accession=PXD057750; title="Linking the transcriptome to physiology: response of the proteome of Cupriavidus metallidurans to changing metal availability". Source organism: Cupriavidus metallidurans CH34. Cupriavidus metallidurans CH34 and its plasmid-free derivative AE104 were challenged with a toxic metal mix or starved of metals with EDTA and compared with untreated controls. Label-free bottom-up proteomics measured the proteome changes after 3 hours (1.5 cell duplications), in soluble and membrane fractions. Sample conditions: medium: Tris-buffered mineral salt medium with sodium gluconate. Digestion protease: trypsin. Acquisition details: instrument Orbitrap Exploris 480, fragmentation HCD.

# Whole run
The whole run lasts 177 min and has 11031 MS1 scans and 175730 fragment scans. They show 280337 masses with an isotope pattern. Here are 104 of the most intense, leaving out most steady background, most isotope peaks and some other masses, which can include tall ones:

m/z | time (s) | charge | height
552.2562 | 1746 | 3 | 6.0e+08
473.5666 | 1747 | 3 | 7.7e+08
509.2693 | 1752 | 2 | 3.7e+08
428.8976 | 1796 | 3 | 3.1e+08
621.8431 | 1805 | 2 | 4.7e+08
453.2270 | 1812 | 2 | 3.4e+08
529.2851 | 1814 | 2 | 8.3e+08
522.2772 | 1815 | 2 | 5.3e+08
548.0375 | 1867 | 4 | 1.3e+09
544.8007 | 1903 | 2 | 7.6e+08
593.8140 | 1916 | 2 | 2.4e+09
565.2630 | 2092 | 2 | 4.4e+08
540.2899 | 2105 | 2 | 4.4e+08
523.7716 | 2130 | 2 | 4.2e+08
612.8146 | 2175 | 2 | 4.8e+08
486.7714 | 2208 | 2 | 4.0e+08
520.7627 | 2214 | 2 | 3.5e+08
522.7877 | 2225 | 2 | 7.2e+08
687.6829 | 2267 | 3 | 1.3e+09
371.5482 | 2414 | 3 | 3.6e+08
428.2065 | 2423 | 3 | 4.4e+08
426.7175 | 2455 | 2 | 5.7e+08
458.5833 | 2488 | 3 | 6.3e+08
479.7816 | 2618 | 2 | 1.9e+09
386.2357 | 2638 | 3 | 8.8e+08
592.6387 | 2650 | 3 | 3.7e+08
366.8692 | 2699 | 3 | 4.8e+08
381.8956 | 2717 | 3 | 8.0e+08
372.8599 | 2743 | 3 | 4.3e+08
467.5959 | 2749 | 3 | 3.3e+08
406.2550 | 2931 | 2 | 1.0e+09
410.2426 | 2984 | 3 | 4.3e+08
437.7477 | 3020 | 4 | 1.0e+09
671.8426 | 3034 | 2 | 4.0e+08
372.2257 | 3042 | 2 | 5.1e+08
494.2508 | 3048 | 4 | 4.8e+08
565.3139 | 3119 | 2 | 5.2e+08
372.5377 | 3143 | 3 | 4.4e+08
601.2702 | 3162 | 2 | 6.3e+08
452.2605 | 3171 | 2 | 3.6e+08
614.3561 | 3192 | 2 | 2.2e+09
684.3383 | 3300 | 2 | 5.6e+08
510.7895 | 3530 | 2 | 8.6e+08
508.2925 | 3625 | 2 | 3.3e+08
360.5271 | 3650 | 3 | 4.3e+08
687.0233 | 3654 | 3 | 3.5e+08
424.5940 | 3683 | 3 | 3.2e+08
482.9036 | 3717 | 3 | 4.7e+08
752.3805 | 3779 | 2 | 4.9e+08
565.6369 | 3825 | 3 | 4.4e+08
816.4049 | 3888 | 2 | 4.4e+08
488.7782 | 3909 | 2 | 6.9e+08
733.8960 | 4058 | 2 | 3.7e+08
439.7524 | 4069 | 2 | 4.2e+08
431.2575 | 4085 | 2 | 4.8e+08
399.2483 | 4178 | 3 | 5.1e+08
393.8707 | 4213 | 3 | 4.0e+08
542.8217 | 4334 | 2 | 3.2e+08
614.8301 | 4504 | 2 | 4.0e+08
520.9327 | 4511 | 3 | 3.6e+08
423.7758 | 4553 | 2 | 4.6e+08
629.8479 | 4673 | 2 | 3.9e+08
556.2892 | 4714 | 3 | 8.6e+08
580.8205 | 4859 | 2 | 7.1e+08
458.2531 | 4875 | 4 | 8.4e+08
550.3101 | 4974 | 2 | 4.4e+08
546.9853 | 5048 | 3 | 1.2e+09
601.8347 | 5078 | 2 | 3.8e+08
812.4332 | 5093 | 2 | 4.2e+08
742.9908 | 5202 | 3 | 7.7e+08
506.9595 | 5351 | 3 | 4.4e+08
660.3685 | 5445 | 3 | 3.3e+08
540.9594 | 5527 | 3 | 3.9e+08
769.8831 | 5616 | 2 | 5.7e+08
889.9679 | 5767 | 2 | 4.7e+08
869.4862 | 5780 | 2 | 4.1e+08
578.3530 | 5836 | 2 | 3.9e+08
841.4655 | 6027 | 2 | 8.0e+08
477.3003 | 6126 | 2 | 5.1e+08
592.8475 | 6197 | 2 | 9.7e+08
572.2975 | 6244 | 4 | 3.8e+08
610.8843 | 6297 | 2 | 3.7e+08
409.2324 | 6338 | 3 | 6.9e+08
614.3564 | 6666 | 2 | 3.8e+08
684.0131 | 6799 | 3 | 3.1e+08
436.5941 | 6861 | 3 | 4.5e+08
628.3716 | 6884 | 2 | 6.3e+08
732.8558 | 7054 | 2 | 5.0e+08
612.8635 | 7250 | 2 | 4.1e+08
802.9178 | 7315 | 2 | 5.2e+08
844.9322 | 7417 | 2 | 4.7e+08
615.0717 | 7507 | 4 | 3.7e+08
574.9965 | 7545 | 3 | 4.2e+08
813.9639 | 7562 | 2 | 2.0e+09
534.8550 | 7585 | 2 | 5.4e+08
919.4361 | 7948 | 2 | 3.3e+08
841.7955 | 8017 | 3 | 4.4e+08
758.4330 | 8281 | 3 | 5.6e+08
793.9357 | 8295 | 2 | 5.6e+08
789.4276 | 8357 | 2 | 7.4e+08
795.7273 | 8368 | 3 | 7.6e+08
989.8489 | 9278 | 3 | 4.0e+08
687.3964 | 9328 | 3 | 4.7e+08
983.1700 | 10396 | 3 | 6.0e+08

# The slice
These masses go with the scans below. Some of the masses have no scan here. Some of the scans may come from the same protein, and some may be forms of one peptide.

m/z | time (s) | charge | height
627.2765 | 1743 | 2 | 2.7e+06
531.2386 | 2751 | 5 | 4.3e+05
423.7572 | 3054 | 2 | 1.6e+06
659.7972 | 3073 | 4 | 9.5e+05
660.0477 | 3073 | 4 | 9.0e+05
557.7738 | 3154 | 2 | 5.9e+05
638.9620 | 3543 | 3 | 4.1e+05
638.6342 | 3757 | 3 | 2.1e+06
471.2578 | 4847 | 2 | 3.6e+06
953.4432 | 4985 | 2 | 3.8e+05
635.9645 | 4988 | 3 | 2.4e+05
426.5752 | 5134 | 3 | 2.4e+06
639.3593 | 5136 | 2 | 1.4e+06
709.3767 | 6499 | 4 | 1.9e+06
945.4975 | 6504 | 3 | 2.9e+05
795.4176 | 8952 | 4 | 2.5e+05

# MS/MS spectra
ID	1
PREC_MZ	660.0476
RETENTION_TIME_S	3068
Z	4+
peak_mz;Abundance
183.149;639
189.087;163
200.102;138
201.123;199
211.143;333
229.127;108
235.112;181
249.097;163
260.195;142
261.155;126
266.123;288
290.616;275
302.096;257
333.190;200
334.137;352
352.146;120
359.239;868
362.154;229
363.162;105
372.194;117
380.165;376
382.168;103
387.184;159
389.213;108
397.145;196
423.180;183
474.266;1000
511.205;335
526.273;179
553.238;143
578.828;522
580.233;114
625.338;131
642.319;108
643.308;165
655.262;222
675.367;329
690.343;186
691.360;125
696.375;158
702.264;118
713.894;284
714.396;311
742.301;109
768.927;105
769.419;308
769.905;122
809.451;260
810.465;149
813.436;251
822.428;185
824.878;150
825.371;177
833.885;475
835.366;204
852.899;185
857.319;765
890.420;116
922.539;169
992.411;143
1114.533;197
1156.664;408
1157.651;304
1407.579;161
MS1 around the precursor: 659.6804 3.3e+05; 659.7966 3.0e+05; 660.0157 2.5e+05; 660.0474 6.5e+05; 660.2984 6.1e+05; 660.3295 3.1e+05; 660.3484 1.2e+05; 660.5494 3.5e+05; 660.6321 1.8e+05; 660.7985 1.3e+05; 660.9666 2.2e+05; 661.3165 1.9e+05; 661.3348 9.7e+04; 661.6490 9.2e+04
Interpretation: HQNMSGSDIGDDHKEYFSGEAALK isolated at M+1, 0.99
Matched peaks: {"249.097": "b2-NH3", "260.195": "y2", "266.123": "b2", "290.616": "b5-H2O^2", "362.154": "b3-H2O", "380.165": "b3", "511.205": "b4", "580.233": "b5-H2O", "655.262": "b6", "675.367": "y7", "690.343": "y12^2", "742.301": "b7", "822.428": "y8", "824.878": "y15-H2O^2", "825.371": "y15-NH3^2", "833.885": "y15^2", "857.319": "b8", "890.420": "y16^2", "1114.533": "y10"}

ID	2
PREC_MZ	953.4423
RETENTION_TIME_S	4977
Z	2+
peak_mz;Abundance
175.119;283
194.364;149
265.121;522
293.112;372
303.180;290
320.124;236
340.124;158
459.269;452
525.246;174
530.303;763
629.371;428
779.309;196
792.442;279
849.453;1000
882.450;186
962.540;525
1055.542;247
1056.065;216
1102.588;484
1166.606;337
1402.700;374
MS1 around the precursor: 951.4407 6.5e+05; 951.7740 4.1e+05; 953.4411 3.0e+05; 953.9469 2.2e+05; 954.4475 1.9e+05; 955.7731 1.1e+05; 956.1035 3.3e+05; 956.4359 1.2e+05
Interpretation: EYFGDQGM[+15.9949]LGYVAGVQR, 0.99
Matched peaks: {"175.119": "y1", "265.121": "a2", "293.112": "b2", "303.180": "y2", "320.124": "internal FGD", "459.269": "y4", "530.303": "y5", "629.371": "y6", "779.309": "b7-H2O", "792.442": "y7", "849.453": "y8", "962.540": "y9", "1166.606": "y11", "1402.700": "y14-CH4SO"}

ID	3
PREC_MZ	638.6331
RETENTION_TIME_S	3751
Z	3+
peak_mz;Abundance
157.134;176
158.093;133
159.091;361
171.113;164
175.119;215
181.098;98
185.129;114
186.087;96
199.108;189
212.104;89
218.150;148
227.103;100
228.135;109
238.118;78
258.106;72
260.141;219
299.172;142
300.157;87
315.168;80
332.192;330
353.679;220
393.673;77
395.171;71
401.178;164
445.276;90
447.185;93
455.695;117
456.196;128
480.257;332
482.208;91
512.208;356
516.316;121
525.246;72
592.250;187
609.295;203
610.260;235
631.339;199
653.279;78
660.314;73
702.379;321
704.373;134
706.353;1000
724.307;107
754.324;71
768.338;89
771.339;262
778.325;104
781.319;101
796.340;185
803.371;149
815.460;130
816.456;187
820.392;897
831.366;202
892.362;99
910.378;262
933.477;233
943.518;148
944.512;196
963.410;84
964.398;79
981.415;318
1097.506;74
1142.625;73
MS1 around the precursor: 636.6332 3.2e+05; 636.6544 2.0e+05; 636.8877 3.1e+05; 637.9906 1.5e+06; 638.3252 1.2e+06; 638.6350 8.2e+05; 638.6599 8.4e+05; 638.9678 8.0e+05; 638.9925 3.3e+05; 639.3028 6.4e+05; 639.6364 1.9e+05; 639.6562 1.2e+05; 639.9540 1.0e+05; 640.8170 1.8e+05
Interpretation: EQHGSAWNAINPEYAAR, 0.99
Matched peaks: {"157.134": "internal AI-CO", "158.093": "y1-NH3", "159.091": "immonium W", "175.119": "y1", "185.129": "internal AI", "186.087": "internal NA", "199.108": "internal PE-CO", "212.104": "internal NP", "227.103": "internal PE", "228.135": "internal IN", "258.106": "b2", "299.172": "internal NAI", "353.679": "y6^2", "395.171": "b3", "447.185": "b8-NH3^2", "455.695": "b8^2", "456.196": "b8^2 M+1", "480.257": "y4", "482.208": "b9-H2O^2", "592.250": "b6-H2O", "609.295": "y5", "610.260": "b6", "706.353": "y6", "768.338": "a7", "778.325": "b7-H2O", "796.340": "b7", "803.371": "y7-NH3", "820.392": "y7", "892.362": "b8-H2O", "910.378": "b8", "933.477": "y8", "963.410": "b9-H2O", "964.398": "b9-NH3", "981.415": "b9"}

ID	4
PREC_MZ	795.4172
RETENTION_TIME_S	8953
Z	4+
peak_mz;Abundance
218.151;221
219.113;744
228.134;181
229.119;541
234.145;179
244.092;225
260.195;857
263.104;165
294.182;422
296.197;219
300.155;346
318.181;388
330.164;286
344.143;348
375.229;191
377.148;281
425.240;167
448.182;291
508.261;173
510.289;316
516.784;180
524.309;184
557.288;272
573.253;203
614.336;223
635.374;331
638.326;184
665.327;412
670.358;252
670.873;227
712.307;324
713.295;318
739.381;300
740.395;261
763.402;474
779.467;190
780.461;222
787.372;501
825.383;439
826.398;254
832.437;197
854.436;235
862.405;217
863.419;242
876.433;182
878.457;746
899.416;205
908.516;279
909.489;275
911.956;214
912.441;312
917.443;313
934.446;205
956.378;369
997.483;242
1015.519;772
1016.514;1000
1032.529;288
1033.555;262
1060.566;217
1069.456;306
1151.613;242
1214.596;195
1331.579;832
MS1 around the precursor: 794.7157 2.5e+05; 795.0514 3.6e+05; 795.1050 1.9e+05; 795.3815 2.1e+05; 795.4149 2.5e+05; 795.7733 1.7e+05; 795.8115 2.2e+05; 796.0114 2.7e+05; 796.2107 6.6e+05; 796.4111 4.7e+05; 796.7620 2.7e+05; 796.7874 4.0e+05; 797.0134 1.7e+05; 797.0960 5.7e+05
Interpretation: IDN[+0.9840]HVTHVVPIIADIDAGFGNAEATYLLAK, 0.85
Matched peaks: {"218.151": "y2", "229.119": "b2", "244.092": "internal DAG", "296.197": "internal VVP", "300.155": "internal IAD", "344.143": "b3", "510.289": "internal PIIAD", "557.288": "b10^2", "763.402": "b14^2", "779.467": "y7", "876.433": "y17-NH3^2", "908.516": "y8", "911.956": "y18-NH3^2", "912.441": "b26^3", "917.443": "b8", "1016.514": "b9", "1033.555": "y20^2"}

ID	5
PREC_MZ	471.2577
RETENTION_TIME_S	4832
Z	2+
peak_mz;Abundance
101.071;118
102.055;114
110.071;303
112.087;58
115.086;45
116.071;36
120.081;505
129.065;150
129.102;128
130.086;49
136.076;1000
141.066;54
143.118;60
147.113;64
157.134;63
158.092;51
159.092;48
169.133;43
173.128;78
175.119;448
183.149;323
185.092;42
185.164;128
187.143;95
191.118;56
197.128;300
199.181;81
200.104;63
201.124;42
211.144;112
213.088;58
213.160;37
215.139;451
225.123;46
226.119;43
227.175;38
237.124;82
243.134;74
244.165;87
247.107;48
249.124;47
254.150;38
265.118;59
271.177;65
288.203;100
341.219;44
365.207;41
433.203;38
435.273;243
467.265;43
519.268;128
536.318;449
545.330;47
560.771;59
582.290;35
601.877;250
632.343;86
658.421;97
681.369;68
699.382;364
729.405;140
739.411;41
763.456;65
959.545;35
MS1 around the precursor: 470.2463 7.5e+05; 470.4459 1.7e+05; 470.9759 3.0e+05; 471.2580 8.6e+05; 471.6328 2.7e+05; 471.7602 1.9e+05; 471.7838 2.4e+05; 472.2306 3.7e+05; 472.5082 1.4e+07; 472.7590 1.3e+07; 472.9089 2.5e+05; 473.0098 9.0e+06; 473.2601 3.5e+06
Interpretation: ELYTFLR, 0.99
Matched peaks: {"102.055": "a1", "112.087": "immonium R-NH3", "120.081": "immonium F", "136.076": "immonium Y", "158.092": "y1-NH3", "175.119": "y1", "215.139": "a2", "225.123": "b2-H2O", "237.124": "internal YT-CO", "243.134": "b2", "247.107": "internal YT-H2O", "249.124": "internal TF", "265.118": "internal YT", "271.177": "y2-NH3", "288.203": "y2", "435.273": "y3", "536.318": "y4", "681.369": "y5-H2O", "699.382": "y5"}

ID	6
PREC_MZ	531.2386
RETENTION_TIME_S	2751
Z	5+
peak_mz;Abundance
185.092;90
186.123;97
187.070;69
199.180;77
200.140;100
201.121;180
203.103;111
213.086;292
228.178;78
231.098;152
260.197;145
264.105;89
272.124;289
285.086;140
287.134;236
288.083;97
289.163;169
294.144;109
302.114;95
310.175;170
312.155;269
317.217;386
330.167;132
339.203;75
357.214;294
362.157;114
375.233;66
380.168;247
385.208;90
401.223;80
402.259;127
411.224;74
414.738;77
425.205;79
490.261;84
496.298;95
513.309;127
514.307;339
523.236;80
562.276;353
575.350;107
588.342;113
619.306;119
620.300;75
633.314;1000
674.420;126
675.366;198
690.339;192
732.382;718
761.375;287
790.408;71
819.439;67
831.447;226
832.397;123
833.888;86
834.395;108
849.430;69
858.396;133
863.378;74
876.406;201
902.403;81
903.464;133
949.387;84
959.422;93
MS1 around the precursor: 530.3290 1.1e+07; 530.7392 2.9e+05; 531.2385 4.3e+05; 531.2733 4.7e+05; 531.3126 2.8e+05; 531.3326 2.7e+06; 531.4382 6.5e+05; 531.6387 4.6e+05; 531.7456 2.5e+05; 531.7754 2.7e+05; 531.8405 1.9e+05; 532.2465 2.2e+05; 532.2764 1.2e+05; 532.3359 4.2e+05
Interpretation: HQNM[+15.9949]SGSDIGDDHKEYFSGEAALK, 0.90
Matched peaks: {"260.197": "y2", "264.105": "b4^2", "362.157": "b3-H2O", "380.168": "b3", "675.366": "y7", "833.888": "y15^2", "834.395": "y15^2 M+1"}
Likely also present: TGAGWYDYK, charge 2, m/z 530.74; its peaks: b4 287.134, y2 310.175, y3 425.205, y7 902.403, y8 959.422

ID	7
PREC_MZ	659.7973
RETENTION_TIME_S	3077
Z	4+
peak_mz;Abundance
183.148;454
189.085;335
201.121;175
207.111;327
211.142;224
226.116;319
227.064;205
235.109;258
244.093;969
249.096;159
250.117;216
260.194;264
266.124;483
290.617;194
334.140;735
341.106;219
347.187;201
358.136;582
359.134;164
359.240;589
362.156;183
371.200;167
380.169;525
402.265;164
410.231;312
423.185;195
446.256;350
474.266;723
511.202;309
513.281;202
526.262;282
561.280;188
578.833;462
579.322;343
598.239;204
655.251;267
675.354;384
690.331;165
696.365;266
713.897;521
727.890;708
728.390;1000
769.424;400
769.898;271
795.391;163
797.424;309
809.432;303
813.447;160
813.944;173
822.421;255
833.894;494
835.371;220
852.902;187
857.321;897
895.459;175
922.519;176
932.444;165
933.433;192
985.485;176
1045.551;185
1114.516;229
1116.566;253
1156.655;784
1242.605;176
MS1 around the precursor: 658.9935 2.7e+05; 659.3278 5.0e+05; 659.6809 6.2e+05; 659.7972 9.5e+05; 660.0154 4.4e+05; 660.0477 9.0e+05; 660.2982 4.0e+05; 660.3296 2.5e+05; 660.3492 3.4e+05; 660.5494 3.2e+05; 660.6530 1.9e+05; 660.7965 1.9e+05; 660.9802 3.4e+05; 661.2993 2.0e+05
Compared with scan 6, the neutral mass is about 16.00 Da lighter. Shared peaks include scan 6's b3, y2, y7 and y15^2.
Interpretation: HQNMSGSDIGDDHKEYFSGEAALK, 0.99
Matched peaks: {"249.096": "b2-NH3", "260.194": "y2", "266.124": "b2", "290.617": "b5-H2O^2", "362.156": "b3-H2O", "380.169": "b3", "402.265": "y4", "511.202": "b4", "598.239": "b5", "655.251": "b6", "675.354": "y7", "690.331": "y12^2", "822.421": "y8", "833.894": "y15^2", "857.321": "b8", "985.485": "y9", "1114.516": "y10", "1242.605": "y11"}

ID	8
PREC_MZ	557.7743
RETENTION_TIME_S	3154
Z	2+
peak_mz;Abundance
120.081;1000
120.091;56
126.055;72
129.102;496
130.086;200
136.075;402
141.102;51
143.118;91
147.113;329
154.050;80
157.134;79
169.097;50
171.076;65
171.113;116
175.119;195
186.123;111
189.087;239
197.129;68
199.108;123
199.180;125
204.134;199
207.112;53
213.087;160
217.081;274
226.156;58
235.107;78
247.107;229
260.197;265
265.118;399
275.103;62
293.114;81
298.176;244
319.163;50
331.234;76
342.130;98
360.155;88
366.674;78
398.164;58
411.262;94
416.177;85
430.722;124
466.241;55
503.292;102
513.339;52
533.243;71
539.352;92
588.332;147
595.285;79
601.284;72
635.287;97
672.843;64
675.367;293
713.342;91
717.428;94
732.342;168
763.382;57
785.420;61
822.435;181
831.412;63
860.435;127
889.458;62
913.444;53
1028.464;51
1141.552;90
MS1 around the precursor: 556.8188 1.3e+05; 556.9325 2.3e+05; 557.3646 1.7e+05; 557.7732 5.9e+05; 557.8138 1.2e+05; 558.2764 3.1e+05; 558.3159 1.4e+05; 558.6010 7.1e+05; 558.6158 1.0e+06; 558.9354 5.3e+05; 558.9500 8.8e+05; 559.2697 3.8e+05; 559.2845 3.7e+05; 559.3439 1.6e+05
Relative to scan 7, this peptide measures about 1521.63 Da lighter. Shared peaks include that scan's y2, y7 and y8.
Interpretation: EYFSGEAALK, 0.99
Matched peaks: {"120.081": "immonium F", "129.102": "y1-H2O", "130.086": "y1-NH3", "136.075": "immonium Y", "147.113": "y1", "260.197": "y2", "265.118": "a2", "275.103": "b2-H2O", "293.114": "b2", "331.234": "y3", "588.332": "y6", "675.367": "y7", "822.435": "y8"}

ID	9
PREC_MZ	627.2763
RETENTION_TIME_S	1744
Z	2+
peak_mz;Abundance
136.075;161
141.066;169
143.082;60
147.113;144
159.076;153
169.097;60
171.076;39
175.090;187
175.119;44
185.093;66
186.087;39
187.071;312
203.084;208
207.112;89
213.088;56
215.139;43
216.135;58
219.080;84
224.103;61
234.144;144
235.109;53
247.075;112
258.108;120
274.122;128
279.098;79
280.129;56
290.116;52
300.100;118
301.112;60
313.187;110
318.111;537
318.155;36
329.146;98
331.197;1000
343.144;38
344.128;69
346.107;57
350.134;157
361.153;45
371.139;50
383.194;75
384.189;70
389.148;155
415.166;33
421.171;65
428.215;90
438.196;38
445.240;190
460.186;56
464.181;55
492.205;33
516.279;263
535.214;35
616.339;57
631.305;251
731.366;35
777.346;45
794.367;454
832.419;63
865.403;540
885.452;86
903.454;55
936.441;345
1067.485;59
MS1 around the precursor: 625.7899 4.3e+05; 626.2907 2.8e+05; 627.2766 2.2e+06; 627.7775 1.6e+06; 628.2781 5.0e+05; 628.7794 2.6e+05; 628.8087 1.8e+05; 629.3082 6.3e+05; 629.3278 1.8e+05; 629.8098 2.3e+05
Interpretation: ADMAAYDANPSK, 0.99
Matched peaks: {"136.075": "immonium Y", "143.082": "internal AA", "147.113": "y1", "159.076": "a2", "175.090": "internal MA-CO", "185.093": "internal PS", "186.087": "internal AN", "187.071": "b2", "203.084": "internal MA", "207.112": "internal AY-CO", "216.135": "y2-H2O", "219.080": "internal DM-CO", "234.144": "y2", "235.109": "internal AY", "247.075": "internal DM", "274.122": "internal MAA", "279.098": "internal YD", "290.116": "a3", "300.100": "b3-H2O", "301.112": "internal DAN", "313.187": "y3-H2O", "318.111": "b3", "331.197": "y3", "350.134": "internal AYD", "361.153": "a4", "371.139": "b4-H2O", "389.148": "b4", "421.171": "internal AAYD", "428.215": "y4-NH3", "445.240": "y4", "460.186": "b5", "516.279": "y5", "631.305": "y6", "777.346": "y7-NH3", "794.367": "y7", "865.403": "y8", "936.441": "y9", "1067.485": "y10"}

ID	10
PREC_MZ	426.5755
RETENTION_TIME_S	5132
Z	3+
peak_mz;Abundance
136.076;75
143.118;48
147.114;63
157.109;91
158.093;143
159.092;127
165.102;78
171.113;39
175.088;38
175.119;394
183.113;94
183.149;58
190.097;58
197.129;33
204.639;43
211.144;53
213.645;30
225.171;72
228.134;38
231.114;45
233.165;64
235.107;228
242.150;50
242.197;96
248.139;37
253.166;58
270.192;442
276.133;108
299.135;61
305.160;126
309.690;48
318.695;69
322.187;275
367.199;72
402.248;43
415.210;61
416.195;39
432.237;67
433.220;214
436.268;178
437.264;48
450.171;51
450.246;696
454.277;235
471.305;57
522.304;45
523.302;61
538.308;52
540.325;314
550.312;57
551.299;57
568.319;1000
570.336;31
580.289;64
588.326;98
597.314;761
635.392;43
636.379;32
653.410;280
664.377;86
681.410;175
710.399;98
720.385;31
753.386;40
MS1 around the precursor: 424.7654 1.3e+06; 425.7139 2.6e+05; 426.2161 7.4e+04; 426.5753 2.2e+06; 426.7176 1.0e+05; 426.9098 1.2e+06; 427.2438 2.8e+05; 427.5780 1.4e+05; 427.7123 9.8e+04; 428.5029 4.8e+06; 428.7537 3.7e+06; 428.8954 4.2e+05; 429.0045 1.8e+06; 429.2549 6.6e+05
Interpretation: RLPSNLFQFR, 0.99
Matched peaks: {"157.109": "y1-H2O", "158.093": "y1-NH3", "175.119": "y1", "183.149": "internal LP-CO", "211.144": "internal LP", "228.134": "internal NL", "242.197": "a2", "248.139": "internal FQ-CO", "253.166": "b2-NH3", "270.192": "b2", "276.133": "internal FQ", "299.135": "internal PSN", "305.160": "y2-NH3", "322.187": "y2", "432.237": "y3-H2O", "433.220": "y3-NH3", "436.268": "b4-H2O", "450.246": "y3", "454.277": "b4", "540.325": "a5", "550.312": "b5-H2O", "551.299": "b5-NH3", "568.319": "b5", "580.289": "y4-NH3", "597.314": "y4", "653.410": "a6", "664.377": "b6-NH3", "681.410": "b6", "710.399": "y5"}

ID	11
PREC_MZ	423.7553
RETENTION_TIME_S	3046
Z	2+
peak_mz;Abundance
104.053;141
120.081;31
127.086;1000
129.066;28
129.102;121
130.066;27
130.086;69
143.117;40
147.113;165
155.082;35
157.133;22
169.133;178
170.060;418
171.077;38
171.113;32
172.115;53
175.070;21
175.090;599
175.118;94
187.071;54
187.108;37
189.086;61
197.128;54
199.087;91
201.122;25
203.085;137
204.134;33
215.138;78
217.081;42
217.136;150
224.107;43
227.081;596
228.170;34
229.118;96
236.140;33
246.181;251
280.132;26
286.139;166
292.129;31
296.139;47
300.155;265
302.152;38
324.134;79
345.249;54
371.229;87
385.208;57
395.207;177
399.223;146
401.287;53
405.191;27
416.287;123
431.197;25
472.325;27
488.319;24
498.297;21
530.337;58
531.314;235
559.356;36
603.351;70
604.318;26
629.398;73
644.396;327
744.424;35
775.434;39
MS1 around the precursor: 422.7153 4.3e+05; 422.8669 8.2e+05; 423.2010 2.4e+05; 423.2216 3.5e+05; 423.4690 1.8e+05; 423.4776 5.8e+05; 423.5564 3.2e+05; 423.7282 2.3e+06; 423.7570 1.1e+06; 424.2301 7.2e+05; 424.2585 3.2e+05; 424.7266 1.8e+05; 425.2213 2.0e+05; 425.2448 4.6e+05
Interpretation: TSVSALIR, 0.90
Matched peaks: {"171.077": "b2-H2O", "175.118": "y1", "189.086": "b2", "401.287": "y3", "472.325": "y4", "559.356": "y5"}

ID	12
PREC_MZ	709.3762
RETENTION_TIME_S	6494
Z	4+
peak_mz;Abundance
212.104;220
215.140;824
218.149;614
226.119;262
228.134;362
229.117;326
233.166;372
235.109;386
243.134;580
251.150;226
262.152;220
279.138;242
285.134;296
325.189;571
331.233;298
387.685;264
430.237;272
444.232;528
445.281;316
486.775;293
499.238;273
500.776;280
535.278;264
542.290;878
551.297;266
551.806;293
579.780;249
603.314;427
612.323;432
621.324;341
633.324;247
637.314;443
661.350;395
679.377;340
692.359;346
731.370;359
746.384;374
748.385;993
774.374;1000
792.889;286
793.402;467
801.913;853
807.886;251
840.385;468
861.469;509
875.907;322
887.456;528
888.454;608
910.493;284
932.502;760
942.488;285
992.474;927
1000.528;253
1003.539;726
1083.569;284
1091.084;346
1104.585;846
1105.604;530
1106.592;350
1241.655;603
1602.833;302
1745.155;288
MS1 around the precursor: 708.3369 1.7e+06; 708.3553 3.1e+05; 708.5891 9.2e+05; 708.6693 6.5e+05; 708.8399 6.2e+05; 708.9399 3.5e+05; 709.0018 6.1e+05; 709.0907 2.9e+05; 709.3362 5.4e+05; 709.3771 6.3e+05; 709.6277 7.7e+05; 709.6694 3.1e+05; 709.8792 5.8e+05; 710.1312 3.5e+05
Interpretation: EAGIFHHLITLPTYHTAALSTDNLAK, 0.90
Matched peaks: {"215.140": "internal IT", "218.149": "y2", "228.134": "internal NL", "251.150": "internal HL", "285.134": "internal FH", "331.233": "y3", "387.685": "b7-H2O^2", "444.232": "b8-H2O^2", "445.281": "y4", "500.776": "b9-H2O^2", "535.278": "internal IFHH", "542.290": "y5-H2O", "551.297": "b10-H2O^2", "612.323": "y12-H2O^2", "621.324": "y12^2", "637.314": "b6-H2O", "661.350": "y6", "731.370": "y7-NH3", "748.385": "y7", "774.374": "b7-H2O", "792.889": "y15-H2O^2", "793.402": "y15-NH3^2", "801.913": "y15^2", "861.469": "y8", "887.456": "b8-H2O", "932.502": "y9", "1000.528": "b9-H2O", "1003.539": "y10", "1104.585": "y11", "1241.655": "y12", "1602.833": "y15"}

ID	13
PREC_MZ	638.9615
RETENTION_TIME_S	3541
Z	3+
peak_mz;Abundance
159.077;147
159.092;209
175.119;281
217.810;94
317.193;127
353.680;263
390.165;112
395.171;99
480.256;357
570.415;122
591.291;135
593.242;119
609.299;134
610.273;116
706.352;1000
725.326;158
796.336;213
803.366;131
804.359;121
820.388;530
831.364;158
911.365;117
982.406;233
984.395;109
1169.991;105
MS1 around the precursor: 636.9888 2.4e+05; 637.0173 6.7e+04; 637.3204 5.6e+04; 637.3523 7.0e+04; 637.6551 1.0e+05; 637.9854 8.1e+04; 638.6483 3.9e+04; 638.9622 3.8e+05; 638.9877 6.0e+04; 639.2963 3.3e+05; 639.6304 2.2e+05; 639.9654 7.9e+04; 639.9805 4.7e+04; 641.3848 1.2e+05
Relative to scan 3, the neutral mass is about 0.99 Da heavier. Recurring here: scan 3's b3, b7, y1, y4, y5, y6, y6^2 and y7. Shifted by that mass: that scan's b8 to 911.365, b9 to 982.406.
Interpretation: EQHGSAWN[+0.9840]AINPEYAAR, 0.90
Matched peaks: {"159.077": "internal SA", "159.092": "immonium W", "175.119": "y1", "317.193": "y3", "353.680": "y6^2", "390.165": "internal PEY", "395.171": "b3", "480.256": "y4", "591.291": "y5-H2O", "609.299": "y5", "706.352": "y6", "796.336": "b7", "803.366": "y7-NH3", "820.388": "y7", "911.365": "b8", "982.406": "b9"}

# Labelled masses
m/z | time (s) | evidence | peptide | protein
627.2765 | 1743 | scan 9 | ADMAAYDANPSK | aceA
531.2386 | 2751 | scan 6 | HQNM[+15.9949]SGSDIGDDHKEYFSGEAALK | aceA
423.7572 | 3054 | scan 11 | TSVSALIR | aceA
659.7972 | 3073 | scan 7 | HQNMSGSDIGDDHKEYFSGEAALK | aceA
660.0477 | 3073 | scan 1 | HQNMSGSDIGDDHKEYFSGEAALK isolated at M+1 | aceA
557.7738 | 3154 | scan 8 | EYFSGEAALK | aceA
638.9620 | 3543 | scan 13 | EQHGSAWN[+0.9840]AINPEYAAR | aceA
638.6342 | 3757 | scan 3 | EQHGSAWNAINPEYAAR | aceA
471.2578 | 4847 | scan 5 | ELYTFLR | aceA
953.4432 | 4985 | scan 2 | EYFGDQGM[+15.9949]LGYVAGVQR | aceA
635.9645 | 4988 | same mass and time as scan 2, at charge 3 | EYFGDQGM[+15.9949]LGYVAGVQR | aceA
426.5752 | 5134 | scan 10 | RLPSNLFQFR | aceA
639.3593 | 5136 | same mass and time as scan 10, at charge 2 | RLPSNLFQFR | aceA
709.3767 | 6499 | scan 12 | EAGIFHHLITLPTYHTAALSTDNLAK | aceA
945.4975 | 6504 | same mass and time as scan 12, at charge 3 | EAGIFHHLITLPTYHTAALSTDNLAK | aceA
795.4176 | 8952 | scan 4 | IDN[+0.9840]HVTHVVPIIADIDAGFGNAEATYLLAK | aceA

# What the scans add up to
- Scans 1, 2, 3, 4, 5, 6, 7, 8, 9, 10, 11, 12 and 13: 10 peptides of Isocitrate lyase (aceA, Q1LE27). These scans cover residues 16-32, 55-66, 124-138, 167-196, 313-322, 438-480 and 492-515 of its 526 residues.